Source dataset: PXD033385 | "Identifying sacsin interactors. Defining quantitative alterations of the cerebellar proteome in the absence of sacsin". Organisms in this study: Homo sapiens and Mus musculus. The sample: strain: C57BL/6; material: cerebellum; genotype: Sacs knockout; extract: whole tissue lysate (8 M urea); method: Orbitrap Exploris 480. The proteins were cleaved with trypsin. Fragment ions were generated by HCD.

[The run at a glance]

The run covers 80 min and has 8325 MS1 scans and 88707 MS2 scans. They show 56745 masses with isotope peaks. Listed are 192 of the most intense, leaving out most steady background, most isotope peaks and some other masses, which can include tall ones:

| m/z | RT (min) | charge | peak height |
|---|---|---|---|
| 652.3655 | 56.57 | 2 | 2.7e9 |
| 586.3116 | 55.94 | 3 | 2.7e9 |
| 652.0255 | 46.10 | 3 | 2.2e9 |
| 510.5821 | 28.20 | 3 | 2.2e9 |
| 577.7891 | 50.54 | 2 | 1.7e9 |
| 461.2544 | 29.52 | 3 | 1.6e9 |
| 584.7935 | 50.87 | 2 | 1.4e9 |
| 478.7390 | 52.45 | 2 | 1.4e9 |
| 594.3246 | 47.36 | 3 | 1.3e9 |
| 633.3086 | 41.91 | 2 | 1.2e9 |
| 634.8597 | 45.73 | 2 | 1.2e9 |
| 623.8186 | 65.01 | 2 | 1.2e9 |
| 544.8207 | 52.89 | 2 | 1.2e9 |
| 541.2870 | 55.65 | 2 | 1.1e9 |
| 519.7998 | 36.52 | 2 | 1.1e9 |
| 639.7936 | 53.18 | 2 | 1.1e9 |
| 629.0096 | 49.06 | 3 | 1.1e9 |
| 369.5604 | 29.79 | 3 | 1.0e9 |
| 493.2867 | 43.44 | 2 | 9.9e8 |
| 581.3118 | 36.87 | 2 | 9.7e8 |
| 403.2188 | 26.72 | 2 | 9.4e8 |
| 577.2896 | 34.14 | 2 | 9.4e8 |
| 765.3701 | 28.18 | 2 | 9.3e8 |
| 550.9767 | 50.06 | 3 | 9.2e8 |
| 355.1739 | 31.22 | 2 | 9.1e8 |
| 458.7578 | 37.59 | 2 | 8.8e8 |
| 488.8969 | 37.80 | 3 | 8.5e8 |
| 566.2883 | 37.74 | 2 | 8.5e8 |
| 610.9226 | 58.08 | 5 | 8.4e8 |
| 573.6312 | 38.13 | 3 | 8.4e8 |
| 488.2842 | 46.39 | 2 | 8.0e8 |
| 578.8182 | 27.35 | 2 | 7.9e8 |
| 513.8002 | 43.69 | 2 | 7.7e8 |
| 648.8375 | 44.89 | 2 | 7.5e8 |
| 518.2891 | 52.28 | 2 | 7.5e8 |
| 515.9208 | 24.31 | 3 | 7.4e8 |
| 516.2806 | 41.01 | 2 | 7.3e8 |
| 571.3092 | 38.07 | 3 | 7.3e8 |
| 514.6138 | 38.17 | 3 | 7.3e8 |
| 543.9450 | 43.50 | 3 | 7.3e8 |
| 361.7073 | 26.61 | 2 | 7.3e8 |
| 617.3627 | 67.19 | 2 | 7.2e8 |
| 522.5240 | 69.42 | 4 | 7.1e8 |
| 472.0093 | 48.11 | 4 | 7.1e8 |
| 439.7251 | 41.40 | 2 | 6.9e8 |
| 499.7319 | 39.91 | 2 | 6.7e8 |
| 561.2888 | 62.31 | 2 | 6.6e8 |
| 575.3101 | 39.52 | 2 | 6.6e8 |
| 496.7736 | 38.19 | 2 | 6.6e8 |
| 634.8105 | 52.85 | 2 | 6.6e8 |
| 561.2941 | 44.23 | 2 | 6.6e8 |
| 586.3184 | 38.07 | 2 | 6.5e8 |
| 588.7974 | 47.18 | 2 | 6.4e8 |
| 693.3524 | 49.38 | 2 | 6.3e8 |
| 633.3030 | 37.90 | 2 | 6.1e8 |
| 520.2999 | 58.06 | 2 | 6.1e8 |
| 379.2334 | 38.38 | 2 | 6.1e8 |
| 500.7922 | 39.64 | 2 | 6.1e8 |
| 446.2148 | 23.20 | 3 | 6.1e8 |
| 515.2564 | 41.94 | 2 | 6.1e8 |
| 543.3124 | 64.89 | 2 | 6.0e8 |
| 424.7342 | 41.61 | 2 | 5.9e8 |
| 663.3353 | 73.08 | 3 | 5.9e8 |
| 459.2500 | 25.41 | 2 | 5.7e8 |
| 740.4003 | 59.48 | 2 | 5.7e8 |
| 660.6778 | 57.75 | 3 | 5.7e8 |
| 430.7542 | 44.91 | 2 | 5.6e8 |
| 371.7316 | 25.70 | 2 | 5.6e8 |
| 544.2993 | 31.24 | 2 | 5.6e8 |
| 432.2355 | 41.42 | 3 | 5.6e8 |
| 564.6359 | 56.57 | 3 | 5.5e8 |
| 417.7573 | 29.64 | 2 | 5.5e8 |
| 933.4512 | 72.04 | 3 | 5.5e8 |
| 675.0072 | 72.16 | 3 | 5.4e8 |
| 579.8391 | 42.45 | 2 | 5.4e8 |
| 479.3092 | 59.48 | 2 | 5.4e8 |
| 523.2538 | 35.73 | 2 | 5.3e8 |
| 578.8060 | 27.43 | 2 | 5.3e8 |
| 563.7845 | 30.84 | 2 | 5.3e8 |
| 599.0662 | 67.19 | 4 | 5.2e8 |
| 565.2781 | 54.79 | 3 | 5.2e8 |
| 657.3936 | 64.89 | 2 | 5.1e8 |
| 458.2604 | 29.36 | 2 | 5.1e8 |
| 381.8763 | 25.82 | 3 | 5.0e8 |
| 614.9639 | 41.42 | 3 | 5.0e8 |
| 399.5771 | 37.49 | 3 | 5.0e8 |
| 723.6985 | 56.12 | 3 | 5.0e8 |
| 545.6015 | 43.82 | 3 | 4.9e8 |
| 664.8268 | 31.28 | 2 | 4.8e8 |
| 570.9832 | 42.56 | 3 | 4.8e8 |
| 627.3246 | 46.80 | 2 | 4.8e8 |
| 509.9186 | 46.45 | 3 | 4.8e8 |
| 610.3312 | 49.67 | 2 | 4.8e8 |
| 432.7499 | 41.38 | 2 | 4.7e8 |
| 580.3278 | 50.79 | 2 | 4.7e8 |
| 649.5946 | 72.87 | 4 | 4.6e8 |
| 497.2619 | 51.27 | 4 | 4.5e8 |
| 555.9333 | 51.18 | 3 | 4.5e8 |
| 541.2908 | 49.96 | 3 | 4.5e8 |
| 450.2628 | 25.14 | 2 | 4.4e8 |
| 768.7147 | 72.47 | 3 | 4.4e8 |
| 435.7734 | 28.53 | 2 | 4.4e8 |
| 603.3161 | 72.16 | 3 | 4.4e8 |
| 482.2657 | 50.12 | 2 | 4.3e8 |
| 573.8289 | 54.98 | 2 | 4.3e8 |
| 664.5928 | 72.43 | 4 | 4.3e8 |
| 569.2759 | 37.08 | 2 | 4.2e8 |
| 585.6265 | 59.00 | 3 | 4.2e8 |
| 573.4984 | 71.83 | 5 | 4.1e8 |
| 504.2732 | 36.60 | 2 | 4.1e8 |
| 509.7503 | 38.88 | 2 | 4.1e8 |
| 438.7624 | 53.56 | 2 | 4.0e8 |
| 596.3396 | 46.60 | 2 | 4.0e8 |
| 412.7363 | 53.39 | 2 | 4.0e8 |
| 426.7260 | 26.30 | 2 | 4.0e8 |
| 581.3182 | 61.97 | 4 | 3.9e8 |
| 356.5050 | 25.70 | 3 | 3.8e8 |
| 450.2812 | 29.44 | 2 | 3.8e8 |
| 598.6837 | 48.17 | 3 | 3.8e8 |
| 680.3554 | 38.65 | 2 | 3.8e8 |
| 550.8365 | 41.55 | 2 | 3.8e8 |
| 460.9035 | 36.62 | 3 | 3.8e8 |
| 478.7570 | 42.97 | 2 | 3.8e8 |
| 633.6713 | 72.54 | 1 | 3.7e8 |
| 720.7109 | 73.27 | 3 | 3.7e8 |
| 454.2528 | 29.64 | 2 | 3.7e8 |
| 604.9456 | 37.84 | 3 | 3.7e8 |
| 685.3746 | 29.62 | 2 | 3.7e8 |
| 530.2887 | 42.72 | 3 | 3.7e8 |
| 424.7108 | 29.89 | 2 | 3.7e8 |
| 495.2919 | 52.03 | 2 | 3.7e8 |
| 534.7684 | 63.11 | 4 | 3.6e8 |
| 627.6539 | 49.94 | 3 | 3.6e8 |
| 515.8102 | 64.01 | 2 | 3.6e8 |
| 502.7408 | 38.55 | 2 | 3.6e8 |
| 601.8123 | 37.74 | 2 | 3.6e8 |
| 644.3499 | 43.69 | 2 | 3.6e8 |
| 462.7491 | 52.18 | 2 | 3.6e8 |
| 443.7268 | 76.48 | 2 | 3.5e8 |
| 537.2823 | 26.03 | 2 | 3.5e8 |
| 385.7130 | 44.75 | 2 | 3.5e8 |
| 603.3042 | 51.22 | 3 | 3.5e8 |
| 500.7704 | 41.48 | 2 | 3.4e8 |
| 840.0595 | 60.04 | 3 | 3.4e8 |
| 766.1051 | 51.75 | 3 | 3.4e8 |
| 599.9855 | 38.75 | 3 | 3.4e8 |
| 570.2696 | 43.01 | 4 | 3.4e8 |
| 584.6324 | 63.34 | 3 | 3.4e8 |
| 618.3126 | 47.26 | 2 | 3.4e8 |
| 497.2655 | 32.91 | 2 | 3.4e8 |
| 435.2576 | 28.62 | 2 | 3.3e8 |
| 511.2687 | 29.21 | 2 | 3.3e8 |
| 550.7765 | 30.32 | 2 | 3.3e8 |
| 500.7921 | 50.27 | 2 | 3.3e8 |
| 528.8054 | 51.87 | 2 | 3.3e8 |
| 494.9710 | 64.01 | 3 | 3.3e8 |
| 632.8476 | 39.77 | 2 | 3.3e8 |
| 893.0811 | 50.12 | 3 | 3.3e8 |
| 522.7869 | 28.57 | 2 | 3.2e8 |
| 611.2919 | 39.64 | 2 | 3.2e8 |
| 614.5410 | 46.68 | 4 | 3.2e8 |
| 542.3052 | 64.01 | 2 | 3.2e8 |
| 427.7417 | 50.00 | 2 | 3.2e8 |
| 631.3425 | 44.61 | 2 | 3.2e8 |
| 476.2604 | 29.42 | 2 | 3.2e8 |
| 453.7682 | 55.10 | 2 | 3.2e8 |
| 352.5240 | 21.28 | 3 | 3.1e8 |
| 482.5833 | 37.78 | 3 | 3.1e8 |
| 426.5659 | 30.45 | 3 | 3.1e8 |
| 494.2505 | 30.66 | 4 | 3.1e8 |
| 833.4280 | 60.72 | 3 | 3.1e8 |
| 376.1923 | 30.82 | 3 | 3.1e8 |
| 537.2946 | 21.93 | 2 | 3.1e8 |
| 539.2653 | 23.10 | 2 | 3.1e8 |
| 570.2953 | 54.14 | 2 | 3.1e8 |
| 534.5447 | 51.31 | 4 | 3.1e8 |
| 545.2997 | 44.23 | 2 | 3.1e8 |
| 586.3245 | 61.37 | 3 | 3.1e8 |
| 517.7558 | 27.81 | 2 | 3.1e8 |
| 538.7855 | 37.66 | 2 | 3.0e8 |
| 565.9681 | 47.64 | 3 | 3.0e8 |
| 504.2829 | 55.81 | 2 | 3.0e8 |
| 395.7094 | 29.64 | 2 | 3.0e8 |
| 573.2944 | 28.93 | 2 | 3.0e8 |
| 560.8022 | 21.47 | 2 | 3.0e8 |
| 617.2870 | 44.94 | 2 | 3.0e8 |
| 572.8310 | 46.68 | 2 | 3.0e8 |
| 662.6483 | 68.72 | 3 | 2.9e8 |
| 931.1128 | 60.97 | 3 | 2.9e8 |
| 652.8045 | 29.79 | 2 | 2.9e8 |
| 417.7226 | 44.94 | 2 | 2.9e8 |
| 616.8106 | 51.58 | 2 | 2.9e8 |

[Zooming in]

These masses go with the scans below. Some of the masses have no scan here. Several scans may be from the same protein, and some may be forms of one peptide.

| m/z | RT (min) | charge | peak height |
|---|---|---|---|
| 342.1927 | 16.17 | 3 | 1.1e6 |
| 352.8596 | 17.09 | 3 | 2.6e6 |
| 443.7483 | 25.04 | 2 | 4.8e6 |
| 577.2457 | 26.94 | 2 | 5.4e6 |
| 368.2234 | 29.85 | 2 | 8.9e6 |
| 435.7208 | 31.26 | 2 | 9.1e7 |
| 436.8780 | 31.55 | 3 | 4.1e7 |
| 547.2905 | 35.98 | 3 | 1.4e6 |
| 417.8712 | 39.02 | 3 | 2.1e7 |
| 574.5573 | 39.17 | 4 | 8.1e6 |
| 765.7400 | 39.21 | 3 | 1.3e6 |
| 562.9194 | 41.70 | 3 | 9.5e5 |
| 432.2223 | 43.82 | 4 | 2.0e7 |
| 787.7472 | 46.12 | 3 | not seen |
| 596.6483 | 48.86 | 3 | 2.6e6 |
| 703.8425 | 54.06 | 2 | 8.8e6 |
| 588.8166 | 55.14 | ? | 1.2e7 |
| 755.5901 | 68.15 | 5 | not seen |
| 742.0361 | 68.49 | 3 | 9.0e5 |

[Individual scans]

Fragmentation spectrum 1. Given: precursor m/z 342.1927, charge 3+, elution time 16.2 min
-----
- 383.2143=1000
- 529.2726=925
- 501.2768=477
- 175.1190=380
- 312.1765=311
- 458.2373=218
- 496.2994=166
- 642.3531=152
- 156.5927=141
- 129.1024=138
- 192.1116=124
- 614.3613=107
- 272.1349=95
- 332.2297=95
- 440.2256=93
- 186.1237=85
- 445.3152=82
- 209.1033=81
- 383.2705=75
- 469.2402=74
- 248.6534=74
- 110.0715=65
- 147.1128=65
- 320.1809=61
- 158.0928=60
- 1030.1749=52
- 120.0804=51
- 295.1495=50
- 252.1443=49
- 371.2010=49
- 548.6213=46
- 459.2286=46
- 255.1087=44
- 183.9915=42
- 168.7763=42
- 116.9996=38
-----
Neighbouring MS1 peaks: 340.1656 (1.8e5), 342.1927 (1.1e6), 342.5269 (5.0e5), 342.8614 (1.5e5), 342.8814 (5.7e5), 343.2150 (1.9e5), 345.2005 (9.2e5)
Possible peptides:
#1 DRVSAIAHR, 0.99
Source protein: Glycerophosphodiester phosphodiesterase 1 (Gde1, Q9JL56)
What each peak is:
383.2143: y3
529.2726: b5
501.2768: a5
175.1190: y1
312.1765: y2
458.2373: b4
496.2994: y4
642.3531: b6
156.5927: y2^2
192.1116: y3^2
614.3613: a6
272.1349: b2
440.2256: b4-18
209.1033: internal AH
248.6534: y4^2
110.0715: immonium H
158.0928: y1-17
295.1495: y2-17
371.2010: b3
255.1087: b2-17

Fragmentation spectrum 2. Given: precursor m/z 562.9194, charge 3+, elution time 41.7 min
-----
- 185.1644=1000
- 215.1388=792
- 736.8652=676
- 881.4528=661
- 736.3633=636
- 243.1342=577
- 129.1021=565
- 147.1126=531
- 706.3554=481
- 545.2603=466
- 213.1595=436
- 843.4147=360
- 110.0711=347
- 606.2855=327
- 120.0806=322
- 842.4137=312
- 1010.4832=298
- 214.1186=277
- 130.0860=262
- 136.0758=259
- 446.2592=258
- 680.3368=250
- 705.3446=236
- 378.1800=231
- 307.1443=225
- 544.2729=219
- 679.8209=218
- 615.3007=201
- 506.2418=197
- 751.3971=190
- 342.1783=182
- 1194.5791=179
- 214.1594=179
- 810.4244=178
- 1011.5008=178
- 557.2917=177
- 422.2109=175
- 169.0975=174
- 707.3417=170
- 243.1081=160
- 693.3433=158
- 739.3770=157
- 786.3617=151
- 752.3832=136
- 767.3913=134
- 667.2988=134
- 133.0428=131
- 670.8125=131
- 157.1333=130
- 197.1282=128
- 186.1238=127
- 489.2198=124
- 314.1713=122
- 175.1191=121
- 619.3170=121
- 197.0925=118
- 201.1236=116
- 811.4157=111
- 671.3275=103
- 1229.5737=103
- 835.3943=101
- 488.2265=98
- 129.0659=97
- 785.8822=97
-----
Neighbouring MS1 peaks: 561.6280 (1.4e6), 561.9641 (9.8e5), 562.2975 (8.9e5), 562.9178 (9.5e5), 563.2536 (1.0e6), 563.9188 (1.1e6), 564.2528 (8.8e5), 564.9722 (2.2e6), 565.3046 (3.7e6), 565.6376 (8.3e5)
Possible peptides: no confident match

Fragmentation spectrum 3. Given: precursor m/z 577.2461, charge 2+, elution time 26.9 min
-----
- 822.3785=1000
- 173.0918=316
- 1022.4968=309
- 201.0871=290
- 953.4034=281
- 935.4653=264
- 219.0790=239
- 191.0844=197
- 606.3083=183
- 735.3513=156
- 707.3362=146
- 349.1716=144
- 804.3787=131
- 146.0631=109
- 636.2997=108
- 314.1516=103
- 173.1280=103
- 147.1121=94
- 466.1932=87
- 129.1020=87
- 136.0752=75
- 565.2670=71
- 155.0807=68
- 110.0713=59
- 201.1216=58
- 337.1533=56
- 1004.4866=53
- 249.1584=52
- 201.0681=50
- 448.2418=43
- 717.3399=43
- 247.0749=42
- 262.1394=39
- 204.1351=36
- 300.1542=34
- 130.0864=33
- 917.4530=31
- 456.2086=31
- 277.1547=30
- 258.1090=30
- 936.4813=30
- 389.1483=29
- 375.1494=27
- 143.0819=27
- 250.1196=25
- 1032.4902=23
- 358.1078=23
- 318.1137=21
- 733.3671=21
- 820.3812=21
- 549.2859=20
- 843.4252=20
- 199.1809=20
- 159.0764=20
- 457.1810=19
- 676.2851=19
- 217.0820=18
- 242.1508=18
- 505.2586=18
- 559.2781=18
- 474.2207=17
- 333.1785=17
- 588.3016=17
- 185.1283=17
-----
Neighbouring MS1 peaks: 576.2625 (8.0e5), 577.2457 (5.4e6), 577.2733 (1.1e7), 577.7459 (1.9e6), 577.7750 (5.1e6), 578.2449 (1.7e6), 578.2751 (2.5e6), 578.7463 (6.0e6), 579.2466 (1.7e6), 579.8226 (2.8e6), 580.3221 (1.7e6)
Possible peptides:
#1 AEMDAAVESCK, 0.99
Source protein: Methylmalonate-semialdehyde/malonate-semialdehyde dehydrogenase [acylating], mitochondrial (Aldh6a1, Q9EQ20)
What each peak is:
173.0918: a2
201.0871: b2
953.4034: y9
219.0790: internal MD-28
707.3362: y7
636.2997: y6
147.1121: y1
466.1932: y4
129.1020: y1-18
565.2670: y5
337.1533: y3
247.0749: internal MD
300.1542: internal AVE
130.0864: y1-17
258.1090: internal DAA
389.1483: internal MDAA
143.0819: internal AA
250.1196: y2
217.0820: internal ES
242.1508: internal AAV

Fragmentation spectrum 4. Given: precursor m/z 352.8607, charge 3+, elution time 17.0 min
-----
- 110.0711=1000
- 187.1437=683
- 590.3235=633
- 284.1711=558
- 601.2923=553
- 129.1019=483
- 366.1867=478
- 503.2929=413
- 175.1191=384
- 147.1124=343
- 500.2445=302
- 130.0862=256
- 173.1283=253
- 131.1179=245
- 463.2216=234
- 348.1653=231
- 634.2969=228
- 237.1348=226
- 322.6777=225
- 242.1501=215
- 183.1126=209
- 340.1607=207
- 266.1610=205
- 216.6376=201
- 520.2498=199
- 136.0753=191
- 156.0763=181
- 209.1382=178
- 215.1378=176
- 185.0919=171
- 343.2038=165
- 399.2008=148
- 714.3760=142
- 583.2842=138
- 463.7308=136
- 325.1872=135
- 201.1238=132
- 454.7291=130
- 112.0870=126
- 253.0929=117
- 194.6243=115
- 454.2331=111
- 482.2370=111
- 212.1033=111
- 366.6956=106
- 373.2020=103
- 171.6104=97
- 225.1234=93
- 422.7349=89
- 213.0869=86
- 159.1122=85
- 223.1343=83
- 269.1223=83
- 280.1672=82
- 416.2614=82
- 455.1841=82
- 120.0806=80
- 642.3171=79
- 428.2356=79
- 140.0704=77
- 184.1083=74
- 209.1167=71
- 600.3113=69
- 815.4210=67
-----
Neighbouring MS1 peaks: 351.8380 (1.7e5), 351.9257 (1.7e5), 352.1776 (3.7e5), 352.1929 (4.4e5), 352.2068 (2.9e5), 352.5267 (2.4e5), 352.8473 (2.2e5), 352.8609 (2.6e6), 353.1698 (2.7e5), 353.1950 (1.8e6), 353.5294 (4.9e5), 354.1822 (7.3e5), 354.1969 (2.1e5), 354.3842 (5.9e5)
Possible peptides:
#1 IQTLTTDHK, 0.99
Source protein: 1-phosphatidylinositol 4,5-bisphosphate phosphodiesterase (Plcb4, Q91UZ1)
What each peak is:
110.0711: immonium H
284.1711: y2
601.2923: y5
129.1019: y1-18
147.1124: y1
500.2445: y4
130.0862: y1-17
242.1501: b2
266.1610: y2-18
399.2008: y3
714.3760: y6
583.2842: y5-18
463.7308: y8-17^2
325.1872: b3-18
482.2370: y4-18
225.1234: b2-17
455.1841: internal TTDH
815.4210: y7

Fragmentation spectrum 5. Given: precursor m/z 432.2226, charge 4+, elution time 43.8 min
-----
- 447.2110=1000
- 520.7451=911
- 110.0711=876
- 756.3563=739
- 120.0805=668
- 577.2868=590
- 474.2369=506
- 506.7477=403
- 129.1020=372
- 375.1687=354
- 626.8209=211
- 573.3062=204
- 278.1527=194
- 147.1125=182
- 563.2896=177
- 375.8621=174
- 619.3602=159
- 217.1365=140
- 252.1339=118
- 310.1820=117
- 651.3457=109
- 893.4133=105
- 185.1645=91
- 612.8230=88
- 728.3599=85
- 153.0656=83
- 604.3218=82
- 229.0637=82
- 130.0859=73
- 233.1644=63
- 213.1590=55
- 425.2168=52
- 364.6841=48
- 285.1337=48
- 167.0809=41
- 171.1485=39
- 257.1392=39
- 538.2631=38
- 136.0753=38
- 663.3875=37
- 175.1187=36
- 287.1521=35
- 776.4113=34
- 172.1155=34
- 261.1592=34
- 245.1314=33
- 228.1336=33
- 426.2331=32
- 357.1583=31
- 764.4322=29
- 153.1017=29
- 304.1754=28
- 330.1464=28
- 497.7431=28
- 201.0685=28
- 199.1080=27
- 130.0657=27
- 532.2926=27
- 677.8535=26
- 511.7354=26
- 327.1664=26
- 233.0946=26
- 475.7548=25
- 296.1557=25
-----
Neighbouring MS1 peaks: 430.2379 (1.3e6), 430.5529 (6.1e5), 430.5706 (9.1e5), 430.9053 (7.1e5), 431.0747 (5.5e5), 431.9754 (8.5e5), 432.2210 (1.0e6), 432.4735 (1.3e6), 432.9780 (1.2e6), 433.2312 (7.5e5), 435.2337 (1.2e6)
Possible peptides:
#1 FREWHHFLVVN[-17.0265]MK, 0.75
#2 other, 0.25
Source protein: Phosphatidylethanolamine-binding protein 1 (Pebp1, P70296), if the peptide is right
What each peak is:
447.2110: b6^2
520.7451: b7^2
110.0711: immonium H
756.3563: b5
120.0805: immonium F
577.2868: b8^2
474.2369: y4
129.1020: y1-18
375.1687: y3
626.8209: b9^2
573.3062: y5
278.1527: y2
147.1125: y1
893.4133: b6
185.1645: internal LV-28
728.3599: a5
229.0637: internal N[-17.0265]M
130.0859: y1-17
233.1644: internal FL-28
213.1590: internal LV
285.1337: internal HF
257.1392: internal HF-28
261.1592: internal FL
357.1583: y3-18
304.1754: b2
201.0685: internal N[-17.0265]M-28
511.7354: b7-18^2

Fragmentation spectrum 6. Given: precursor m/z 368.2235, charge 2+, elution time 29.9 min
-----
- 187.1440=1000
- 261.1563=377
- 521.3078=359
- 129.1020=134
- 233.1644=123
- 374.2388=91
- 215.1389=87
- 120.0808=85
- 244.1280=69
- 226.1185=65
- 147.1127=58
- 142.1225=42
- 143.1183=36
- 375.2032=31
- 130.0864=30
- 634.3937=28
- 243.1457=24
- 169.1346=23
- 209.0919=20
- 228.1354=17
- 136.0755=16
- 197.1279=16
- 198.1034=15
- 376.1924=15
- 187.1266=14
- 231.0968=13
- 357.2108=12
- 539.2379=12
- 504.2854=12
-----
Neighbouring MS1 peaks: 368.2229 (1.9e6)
Possible peptides:
#1 TIFGGIK, 0.40
#2 TLFGGLK, 0.40
#3 other, 0.20
Mass alone cannot separate the I and L versions.
Source protein: Lipase member H (Liph, Q8CIV3) (or a close relative), if the peptide is right
What each peak is for the first candidate:
187.1440: a2
261.1563: y5^2
521.3078: y5
129.1020: y1-18
374.2388: y4
215.1389: b2
120.0808: immonium F
147.1127: y1
375.2032: internal IFGG
130.0864: y1-17
634.3937: y6
228.1354: internal GGI
197.1279: b2-18
357.2108: y4-17
504.2854: y5-17

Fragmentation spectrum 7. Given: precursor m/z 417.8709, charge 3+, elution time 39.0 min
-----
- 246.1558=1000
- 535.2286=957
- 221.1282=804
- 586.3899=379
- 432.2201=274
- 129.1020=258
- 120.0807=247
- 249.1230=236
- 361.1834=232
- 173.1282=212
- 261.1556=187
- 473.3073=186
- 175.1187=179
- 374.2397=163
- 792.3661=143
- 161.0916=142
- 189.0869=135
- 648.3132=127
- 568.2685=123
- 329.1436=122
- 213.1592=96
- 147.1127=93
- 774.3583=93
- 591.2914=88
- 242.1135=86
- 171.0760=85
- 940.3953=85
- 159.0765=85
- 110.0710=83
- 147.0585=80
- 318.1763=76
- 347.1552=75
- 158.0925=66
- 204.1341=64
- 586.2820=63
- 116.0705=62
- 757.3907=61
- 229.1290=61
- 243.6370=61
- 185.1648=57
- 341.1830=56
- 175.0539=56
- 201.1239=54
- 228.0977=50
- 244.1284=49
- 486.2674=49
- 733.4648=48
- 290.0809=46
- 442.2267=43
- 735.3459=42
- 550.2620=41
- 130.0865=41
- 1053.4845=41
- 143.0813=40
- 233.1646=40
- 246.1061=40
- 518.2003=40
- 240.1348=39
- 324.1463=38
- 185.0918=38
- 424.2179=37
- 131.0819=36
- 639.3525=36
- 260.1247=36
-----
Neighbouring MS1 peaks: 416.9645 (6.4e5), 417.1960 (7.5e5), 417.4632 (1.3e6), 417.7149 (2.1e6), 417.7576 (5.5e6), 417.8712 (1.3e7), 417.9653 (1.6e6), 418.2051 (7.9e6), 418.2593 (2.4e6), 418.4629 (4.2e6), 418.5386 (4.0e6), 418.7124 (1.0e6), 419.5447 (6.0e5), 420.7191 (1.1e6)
Possible peptides:
#1 TSASIGSLCADAR, 0.99
Source protein: Myelin proteolipid protein (Plp1, P60202)
What each peak is:
246.1558: y2
535.2286: y5
432.2201: y4
361.1834: y3
173.1282: internal SI-28
175.1187: y1
792.3661: y8
161.0916: a2
189.0869: b2
648.3132: y6
329.1436: b4-18
774.3583: y8-18
242.1135: b3-18
171.0760: b2-18
159.0765: internal SA
147.0585: internal CA-28
347.1552: b4
158.0925: y1-17
586.2820: b7-18
229.1290: y2-17
175.0539: internal CA
201.1239: internal SI
228.0977: internal SAS-18
290.0809: internal CAD
442.2267: b5-18
735.3459: y7
246.1061: internal SAS
518.2003: y5-17
131.0819: internal SA-28
260.1247: b3

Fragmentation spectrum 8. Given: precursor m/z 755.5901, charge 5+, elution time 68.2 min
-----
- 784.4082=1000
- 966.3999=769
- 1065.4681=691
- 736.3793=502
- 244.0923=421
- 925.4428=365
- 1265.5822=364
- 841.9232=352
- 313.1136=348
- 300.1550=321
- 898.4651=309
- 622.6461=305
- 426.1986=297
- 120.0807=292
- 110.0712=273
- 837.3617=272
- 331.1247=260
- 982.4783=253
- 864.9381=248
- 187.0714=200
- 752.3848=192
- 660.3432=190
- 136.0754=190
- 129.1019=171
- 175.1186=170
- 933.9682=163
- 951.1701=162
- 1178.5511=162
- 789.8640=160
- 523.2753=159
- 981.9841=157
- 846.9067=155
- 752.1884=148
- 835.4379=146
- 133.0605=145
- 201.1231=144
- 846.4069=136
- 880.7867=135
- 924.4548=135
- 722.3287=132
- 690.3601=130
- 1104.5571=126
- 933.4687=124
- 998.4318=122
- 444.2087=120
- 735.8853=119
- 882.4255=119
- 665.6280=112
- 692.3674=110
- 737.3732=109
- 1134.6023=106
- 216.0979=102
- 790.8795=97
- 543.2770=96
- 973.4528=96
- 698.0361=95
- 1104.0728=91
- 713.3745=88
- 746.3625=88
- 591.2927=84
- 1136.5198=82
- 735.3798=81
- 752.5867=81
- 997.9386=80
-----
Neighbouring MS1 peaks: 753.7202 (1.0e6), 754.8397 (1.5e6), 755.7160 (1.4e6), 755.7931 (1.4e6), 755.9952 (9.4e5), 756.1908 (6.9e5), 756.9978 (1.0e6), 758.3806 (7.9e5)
Possible peptides:
#1 IRADAYFSPIHSQLEHLLDPSSFTGRAPQQVHR, 0.90
Source protein: Adenylosuccinate lyase (Adsl, P54822)
What each peak is:
784.4082: y14^2
736.3793: b19^3
841.9232: y15^2
898.4651: y16^2
622.6461: b16^3
120.0807: immonium F
110.0712: immonium H
864.9381: b15^2
752.3848: precursor-17^5 13C
660.3432: b17^3
136.0754: immonium Y
175.1186: y1
933.9682: b16^2 13C
523.2753: y14^3
752.1884: precursor-17^5
880.7867: y23^3
924.4548: b8
690.3601: b6
933.4687: b16^2
735.8853: y13^2
692.3674: y12^2
1134.6023: b10
698.0361: b18^3
1104.0728: b19^2
752.5867: precursor-17^5 13C2
Another precursor seems to contribute: DQSLVEDMDAMVR, charge 2, m/z 754.84; its peaks: b2 244.0923, b3 331.1247, b4 444.2087, b5 543.2770, y5 591.2927, y6 722.3287, y7 837.3617, y8 966.3999, y9 1065.4681, y10 1178.5511, y11 1265.5822

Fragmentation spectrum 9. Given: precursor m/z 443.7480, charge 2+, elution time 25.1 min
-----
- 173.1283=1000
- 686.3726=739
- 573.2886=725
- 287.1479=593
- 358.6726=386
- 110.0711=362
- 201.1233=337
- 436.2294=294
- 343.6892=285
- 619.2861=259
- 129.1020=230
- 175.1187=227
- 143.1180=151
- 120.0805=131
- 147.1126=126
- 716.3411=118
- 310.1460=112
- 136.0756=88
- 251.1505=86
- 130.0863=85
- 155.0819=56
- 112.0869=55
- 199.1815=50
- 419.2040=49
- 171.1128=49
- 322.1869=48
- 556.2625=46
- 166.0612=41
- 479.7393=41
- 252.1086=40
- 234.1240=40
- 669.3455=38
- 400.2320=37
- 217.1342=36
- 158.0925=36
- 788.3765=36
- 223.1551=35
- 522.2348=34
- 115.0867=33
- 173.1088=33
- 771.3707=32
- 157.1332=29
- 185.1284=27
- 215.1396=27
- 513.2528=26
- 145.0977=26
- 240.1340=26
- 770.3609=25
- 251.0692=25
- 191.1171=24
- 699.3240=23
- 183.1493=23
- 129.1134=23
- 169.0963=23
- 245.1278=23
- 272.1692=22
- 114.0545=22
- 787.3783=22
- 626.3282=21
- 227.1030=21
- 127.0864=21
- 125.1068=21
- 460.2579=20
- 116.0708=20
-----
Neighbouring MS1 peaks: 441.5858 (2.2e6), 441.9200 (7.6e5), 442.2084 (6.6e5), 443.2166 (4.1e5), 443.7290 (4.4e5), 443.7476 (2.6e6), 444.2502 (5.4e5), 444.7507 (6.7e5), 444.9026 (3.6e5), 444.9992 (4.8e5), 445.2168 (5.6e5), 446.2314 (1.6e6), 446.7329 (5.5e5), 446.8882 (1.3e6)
Possible peptides:
#1 SIIHNFR, 0.99
Source protein: 1-phosphatidylinositol 4,5-bisphosphate phosphodiesterase (Plcb4, Q91UZ1)
What each peak is:
173.1283: a2
686.3726: y5
573.2886: y4
287.1479: y4^2
110.0711: immonium H
201.1233: b2
436.2294: y3
343.6892: y5^2
175.1187: y1
120.0805: immonium F
251.1505: internal IH
112.0869: immonium R-17
419.2040: y3-17
322.1869: y2
556.2625: y4-17
252.1086: internal HN
669.3455: y5-17
400.2320: y6^2
217.1342: b4-18^2
158.0925: y1-17
223.1551: internal IH-28
129.1134: immonium R

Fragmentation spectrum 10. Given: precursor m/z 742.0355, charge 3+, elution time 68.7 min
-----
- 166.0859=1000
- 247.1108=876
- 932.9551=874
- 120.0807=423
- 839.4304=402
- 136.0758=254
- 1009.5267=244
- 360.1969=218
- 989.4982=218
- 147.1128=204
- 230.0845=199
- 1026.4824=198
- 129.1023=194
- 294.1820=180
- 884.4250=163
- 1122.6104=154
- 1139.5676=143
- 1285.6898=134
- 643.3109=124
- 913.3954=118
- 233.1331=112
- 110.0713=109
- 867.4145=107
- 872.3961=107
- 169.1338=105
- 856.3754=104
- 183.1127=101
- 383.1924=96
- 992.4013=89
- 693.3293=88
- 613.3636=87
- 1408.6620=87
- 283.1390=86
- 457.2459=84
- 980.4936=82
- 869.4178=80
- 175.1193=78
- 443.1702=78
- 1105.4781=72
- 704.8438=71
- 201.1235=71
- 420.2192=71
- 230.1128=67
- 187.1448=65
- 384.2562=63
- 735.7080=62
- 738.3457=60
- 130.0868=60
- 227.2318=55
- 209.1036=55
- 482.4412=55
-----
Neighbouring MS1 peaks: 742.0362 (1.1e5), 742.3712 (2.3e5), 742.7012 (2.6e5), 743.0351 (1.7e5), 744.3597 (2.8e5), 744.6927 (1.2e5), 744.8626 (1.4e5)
Possible peptides:
#1 VM[+15.9949]LPGQC[+57.0215]HYLGLPVADYFK, 0.99
Source protein: ERI1 exoribonuclease 3 (Eri3, Q8C460)
What each peak is:
247.1108: b2
932.9551: y16^2
120.0807: immonium F
839.4304: y7
136.0758: immonium Y
1009.5267: y9
360.1969: b3
989.4982: y17^2
147.1128: y1
129.1023: y1-18
294.1820: y2
884.4250: b16^2
1122.6104: y10
1285.6898: y11
643.3109: y5
110.0713: immonium H
183.1127: b2-64
383.1924: internal PVAD
693.3293: b12^2
283.1390: internal PGQ
457.2459: b4
980.4936: y17-18^2
443.1702: internal PGQC[+57.0215]
420.2192: y7^2
130.0868: y1-17

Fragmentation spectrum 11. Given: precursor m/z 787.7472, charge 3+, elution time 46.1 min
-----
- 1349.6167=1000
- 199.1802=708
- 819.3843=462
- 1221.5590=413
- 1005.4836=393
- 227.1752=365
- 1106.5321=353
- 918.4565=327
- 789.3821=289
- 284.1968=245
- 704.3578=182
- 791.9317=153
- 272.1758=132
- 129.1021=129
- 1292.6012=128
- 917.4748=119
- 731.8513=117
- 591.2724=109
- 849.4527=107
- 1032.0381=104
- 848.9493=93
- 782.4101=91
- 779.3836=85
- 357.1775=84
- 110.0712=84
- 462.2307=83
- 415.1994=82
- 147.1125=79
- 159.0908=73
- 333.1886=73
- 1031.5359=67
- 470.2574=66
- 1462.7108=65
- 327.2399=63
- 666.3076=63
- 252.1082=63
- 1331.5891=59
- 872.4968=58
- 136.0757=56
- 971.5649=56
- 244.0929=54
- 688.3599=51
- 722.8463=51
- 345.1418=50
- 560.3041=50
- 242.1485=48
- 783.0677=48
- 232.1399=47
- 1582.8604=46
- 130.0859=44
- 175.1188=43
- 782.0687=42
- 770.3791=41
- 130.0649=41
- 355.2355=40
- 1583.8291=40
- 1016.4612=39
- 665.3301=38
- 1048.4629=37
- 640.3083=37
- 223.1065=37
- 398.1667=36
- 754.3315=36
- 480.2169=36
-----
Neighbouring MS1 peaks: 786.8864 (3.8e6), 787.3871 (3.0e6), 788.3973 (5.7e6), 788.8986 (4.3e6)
Possible peptides:
#1 WIDIHNPATNEVVGRVPQSTK, 0.90
Source protein: Methylmalonate-semialdehyde/malonate-semialdehyde dehydrogenase [acylating], mitochondrial (Aldh6a1, Q9EQ20)
What each peak is:
791.9317: y15^2
272.1758: a2
129.1021: y1-18
917.4748: y17^2
849.4527: y16^2 13C
1032.0381: y19^2 13C
848.9493: y16^2
782.4101: precursor-17^3 13C
779.3836: b6
110.0712: immonium H
415.1994: b3
147.1125: y1
159.0908: immonium W
1031.5359: y19^2
872.4968: y8
971.5649: y9
560.3041: y5
1582.8604: y15
130.0859: y1-17
782.0687: precursor-17^3
Another precursor seems to contribute: ILGADTSVDLEETGR, charge 2, m/z 788.40; its peaks: y1 175.1188, b2 227.1752, y2 232.1399, b3 284.1968, y3 333.1886, b4 355.2355, y4 462.2307, b5 470.2574, y5 591.2724, y6 704.3578, y7 819.3843, y8 918.4565, y9 1005.4836, y10 1106.5321, y11 1221.5590, y12 1292.6012, y13 1349.6167, y14 1462.7108

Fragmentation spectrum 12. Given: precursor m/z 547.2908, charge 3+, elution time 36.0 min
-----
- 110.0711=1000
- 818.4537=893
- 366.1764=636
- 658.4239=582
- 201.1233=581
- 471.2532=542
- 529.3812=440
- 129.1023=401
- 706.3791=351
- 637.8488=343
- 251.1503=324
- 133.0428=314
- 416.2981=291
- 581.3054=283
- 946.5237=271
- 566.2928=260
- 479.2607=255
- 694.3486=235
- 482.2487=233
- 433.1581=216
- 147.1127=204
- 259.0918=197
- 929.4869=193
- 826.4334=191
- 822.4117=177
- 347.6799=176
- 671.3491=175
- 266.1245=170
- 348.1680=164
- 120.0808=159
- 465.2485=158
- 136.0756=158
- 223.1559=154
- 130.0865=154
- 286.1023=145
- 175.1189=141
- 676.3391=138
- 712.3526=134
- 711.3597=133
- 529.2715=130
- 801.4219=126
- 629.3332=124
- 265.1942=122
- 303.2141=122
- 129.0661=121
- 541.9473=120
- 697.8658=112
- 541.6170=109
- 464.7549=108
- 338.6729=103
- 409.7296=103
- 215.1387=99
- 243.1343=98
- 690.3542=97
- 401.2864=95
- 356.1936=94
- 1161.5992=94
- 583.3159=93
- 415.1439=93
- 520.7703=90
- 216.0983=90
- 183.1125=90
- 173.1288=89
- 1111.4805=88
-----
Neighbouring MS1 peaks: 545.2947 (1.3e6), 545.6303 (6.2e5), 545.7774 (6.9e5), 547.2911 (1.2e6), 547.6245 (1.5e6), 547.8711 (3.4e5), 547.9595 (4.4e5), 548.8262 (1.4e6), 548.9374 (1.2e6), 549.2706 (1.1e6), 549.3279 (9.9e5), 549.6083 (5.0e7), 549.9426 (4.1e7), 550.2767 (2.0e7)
Possible peptides:
#1 DLHLSQQC[+57.0215]ELLRK, 0.99
Source protein: 1-phosphatidylinositol 4,5-bisphosphate phosphodiesterase (Plcb4, Q91UZ1)
What each peak is:
110.0711: immonium H
818.4537: y6
366.1764: b3
658.4239: y5
201.1233: a2
471.2532: y11^3
529.3812: y4
129.1023: y1-18
706.3791: y11^2
637.8488: y10^2
251.1503: internal LH
133.0428: immonium C(cam)
416.2981: y3
581.3054: y9^2
566.2928: b5
479.2607: b4
694.3486: b6
147.1127: y1
929.4869: y7-17
822.4117: b7
347.6799: b6^2
348.1680: b3-18
465.2485: y7-17^2
223.1559: internal LH-28
130.0865: y1-17
676.3391: b6-18
529.2715: y8-17^2
801.4219: y6-17
629.3332: y10-17^2
265.1942: y4^2
303.2141: y2
541.9473: precursor-17^3 13C
697.8658: y11-17^2
541.6170: precursor-17^3
464.7549: y7-18^2
338.6729: b6-18^2
409.7296: y6^2
215.1387: internal EL-28
243.1343: internal EL
1161.5992: y9
216.0983: internal SQ
1111.4805: b9

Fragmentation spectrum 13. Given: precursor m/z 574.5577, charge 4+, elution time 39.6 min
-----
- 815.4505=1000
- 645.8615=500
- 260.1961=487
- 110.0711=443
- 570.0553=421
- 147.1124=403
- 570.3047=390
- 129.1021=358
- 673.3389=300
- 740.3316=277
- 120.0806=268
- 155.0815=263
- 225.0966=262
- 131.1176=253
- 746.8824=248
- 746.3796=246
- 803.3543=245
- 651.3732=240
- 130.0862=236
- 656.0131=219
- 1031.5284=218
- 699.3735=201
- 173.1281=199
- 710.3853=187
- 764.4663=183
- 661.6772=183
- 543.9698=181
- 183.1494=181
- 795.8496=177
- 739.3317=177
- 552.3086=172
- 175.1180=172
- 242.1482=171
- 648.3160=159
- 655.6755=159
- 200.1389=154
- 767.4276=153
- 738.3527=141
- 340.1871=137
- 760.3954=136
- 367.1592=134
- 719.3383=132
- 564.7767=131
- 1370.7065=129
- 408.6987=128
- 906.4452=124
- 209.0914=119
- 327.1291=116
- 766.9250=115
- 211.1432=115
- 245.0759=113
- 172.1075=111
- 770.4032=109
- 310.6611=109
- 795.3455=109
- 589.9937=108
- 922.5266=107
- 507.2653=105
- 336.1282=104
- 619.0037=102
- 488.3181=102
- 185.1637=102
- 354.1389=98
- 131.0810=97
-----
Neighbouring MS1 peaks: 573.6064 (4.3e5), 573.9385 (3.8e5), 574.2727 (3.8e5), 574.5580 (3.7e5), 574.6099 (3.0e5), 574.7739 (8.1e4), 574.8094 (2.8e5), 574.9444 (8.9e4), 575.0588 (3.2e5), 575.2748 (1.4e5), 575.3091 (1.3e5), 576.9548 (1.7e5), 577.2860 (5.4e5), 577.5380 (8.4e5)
Possible peptides:
#1 QALESHPLEPGRPLPSPNDLK, 0.99
Source protein: 1-phosphatidylinositol 4,5-bisphosphate phosphodiesterase (Plcb4, Q91UZ1)
What each peak is:
815.4505: y15^2
645.8615: y12^2
260.1961: y2
110.0711: immonium H
570.0553: precursor-18^4
147.1124: y1
570.3047: precursor-17^4
129.1021: y1-18
155.0815: internal PG
225.0966: internal SH
130.0862: y1-17
699.3735: y19^3
710.3853: y13^2
661.6772: y18^3
543.9698: y15^3
183.1494: internal PL-28
767.4276: y14^2 13C
340.1871: internal PLE
327.1291: internal PND
766.9250: y14^2
211.1432: internal PL
172.1075: a2
770.4032: y7
336.1282: internal ESH-18
354.1389: internal ESH

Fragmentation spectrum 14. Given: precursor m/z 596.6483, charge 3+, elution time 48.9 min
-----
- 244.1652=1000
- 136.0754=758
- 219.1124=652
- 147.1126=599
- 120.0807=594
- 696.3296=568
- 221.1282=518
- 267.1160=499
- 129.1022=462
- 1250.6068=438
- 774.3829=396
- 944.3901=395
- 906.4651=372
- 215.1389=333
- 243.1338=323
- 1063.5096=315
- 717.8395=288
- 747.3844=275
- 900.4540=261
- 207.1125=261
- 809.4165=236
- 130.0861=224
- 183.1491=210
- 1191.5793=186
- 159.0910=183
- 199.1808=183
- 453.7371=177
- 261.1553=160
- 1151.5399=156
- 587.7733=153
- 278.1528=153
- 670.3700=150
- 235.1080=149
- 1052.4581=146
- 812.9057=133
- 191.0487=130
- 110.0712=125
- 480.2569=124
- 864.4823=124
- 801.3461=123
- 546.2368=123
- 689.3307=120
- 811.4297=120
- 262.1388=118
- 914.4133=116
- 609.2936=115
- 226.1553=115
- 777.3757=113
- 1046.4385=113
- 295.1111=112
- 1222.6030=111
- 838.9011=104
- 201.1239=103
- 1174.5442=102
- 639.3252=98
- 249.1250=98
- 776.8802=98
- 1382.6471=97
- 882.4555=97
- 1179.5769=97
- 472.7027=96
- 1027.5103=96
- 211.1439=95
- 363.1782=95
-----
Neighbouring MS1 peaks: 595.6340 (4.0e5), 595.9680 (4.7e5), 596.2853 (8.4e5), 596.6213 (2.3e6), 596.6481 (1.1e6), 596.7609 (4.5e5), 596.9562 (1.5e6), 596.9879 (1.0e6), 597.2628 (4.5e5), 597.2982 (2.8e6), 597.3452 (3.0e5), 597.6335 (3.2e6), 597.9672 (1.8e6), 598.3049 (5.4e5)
Possible peptides:
#1 IIQGQGVDAPLSETGFR, 0.90
Source protein: Fructose-2,6-bisphosphatase TIGAR (Tigar, Q8BZA9)
What each peak is:
120.0807: immonium F
696.3296: y6
906.4651: y8
809.4165: y7
1191.5793: y11
199.1808: a2
453.7371: y8^2
480.2569: y4
811.4297: b8
609.2936: y5
882.4555: b9

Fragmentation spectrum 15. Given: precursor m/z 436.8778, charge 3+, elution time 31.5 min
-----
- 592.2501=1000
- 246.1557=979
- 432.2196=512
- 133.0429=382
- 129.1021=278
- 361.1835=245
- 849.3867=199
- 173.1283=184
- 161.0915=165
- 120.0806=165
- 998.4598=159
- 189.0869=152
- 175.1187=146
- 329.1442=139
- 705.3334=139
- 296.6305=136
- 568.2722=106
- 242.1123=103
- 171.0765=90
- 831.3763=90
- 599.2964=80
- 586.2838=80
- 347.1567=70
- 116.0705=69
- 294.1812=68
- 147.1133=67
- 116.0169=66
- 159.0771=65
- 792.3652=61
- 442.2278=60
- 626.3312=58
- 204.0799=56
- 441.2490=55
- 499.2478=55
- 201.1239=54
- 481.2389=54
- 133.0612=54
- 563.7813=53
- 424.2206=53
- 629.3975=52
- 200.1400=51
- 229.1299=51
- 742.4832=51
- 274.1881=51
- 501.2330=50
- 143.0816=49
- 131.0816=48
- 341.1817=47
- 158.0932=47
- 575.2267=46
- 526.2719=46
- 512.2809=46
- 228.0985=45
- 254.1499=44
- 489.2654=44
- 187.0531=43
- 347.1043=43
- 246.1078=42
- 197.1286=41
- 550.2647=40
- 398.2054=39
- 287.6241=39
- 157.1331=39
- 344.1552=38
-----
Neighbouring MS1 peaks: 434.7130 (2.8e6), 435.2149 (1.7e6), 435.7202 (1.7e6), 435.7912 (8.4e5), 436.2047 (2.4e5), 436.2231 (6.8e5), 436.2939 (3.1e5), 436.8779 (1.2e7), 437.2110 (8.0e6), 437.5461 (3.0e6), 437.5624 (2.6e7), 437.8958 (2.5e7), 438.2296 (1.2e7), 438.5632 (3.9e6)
Compared with scan 7, the neutral mass is about 57.02 Da heavier. The peaks in common include that scan's b2, b4, y1, y2, y3 and y4. Shifted by that mass: that scan's y5 to 592.2501, y6 to 705.3334, y7 to 792.3652, y8 to 849.3867.
Possible peptides:
#1 TSASIGSLC[+57.0215]ADAR, 0.99
Source protein: Myelin proteolipid protein (Plp1, P60202)
What each peak is:
592.2501: y5
246.1557: y2
432.2196: y4
133.0429: immonium C(cam)
361.1835: y3
849.3867: y8
173.1283: internal SI-28
161.0915: a2
189.0869: b2
175.1187: y1
329.1442: b4-18
705.3334: y6
296.6305: y5^2
242.1123: b3-18
171.0765: b2-18
831.3763: y8-18
586.2838: b7-18
347.1567: b4
159.0771: internal SA
792.3652: y7
442.2278: b5-18
499.2478: b6-18
201.1239: internal SI
229.1299: y2-17
131.0816: internal SA-28
158.0932: y1-17
575.2267: y5-17
228.0985: internal SAS-18
347.1043: internal C[+57.0215]AD
246.1078: internal SAS
287.6241: y5-18^2
344.1552: y3-17

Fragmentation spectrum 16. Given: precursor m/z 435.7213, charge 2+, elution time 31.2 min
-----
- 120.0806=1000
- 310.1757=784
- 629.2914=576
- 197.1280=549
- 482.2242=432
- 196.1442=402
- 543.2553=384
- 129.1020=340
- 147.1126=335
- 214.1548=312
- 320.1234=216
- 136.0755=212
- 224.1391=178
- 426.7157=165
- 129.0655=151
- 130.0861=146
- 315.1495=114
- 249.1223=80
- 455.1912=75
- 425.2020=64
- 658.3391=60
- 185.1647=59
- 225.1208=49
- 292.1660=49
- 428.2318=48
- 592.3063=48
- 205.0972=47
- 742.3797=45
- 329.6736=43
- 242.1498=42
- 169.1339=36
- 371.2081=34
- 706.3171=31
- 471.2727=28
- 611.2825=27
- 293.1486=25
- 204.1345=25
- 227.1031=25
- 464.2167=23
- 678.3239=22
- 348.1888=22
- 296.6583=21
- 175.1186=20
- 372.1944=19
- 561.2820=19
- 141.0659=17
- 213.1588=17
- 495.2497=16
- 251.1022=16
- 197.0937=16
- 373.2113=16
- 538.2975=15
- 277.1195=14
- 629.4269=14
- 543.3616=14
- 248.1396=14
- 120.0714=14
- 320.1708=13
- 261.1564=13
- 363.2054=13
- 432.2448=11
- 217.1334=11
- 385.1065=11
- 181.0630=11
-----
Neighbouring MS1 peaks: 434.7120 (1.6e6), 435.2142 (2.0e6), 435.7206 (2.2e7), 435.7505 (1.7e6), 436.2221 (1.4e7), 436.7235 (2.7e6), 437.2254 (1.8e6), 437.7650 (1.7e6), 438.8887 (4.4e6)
Possible peptides:
#1 QIFGDYK, 0.99
Source protein: Myelin proteolipid protein (Plp1, P60202)
What each peak is:
120.0806: immonium F
310.1757: y2
629.2914: y5
482.2242: y4
543.2553: b5-18
129.1020: y1-18
147.1126: y1
214.1548: a2
320.1234: internal FGD
136.0755: immonium Y
224.1391: b2-18
426.7157: precursor-18^2
130.0861: y1-17
315.1495: y5^2
425.2020: y3
225.1208: b2-17
292.1660: y2-18
428.2318: b4-18
205.0972: internal FG
742.3797: y6
242.1498: b2
371.2081: b3-18
706.3171: b6-18
611.2825: y5-18
293.1486: y2-17
464.2167: y4-18
372.1944: b3-17

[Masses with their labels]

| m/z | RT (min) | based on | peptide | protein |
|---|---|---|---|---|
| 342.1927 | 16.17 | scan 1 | DRVSAIAHR | Gde1 |
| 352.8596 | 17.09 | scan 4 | IQTLTTDHK | Plcb4 |
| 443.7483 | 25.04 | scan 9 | SIIHNFR | Plcb4 |
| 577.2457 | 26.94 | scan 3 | AEMDAAVESCK | Aldh6a1 |
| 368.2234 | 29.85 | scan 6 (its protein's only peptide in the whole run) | TIFGGIK (only a guess) | Liph (or a close relative), if the peptide is right (rests on one peptide) |
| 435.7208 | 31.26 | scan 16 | QIFGDYK | Plp1 |
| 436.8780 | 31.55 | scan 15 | TSASIGSLC[+57.0215]ADAR | Plp1 |
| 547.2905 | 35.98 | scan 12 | DLHLSQQC[+57.0215]ELLRK | Plcb4 |
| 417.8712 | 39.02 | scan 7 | TSASIGSLCADAR | Plp1 |
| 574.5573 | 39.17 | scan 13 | QALESHPLEPGRPLPSPNDLK | Plcb4 |
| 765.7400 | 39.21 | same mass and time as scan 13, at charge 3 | QALESHPLEPGRPLPSPNDLK | Plcb4 |
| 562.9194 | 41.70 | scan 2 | unknown | - |
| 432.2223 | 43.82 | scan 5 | FREWHHFLVVN[-17.0265]MK (uncertain) | Pebp1, if the peptide is right |
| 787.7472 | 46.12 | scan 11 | WIDIHNPATNEVVGRVPQSTK | Aldh6a1 |
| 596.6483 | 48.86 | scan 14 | IIQGQGVDAPLSETGFR | Tigar |
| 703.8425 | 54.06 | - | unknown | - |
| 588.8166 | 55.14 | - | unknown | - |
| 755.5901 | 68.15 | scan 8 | IRADAYFSPIHSQLEHLLDPSSFTGRAPQQVHR | Adsl |
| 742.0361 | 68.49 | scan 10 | VM[+15.9949]LPGQC[+57.0215]HYLGLPVADYFK | Eri3 |

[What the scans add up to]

- Scans 3 and 11: 2 peptides of Methylmalonate-semialdehyde/malonate-semialdehyde dehydrogenase [acylating], mitochondrial (Aldh6a1, Q9EQ20). These scans cover residues 56-87 of its 535 residues.
- Scans 4, 9, 12 and 13: 4 peptides of 1-phosphatidylinositol 4,5-bisphosphate phosphodiesterase (Plcb4, Q91UZ1). These scans cover residues 131-137, 435-455, 1002-1010 and 1040-1052 of its 1175 residues.
- Scans 7, 15 and 16: 2 peptides of Myelin proteolipid protein (Plp1, P60202). These scans cover residues 99-105 and 193-205 of its 277 residues.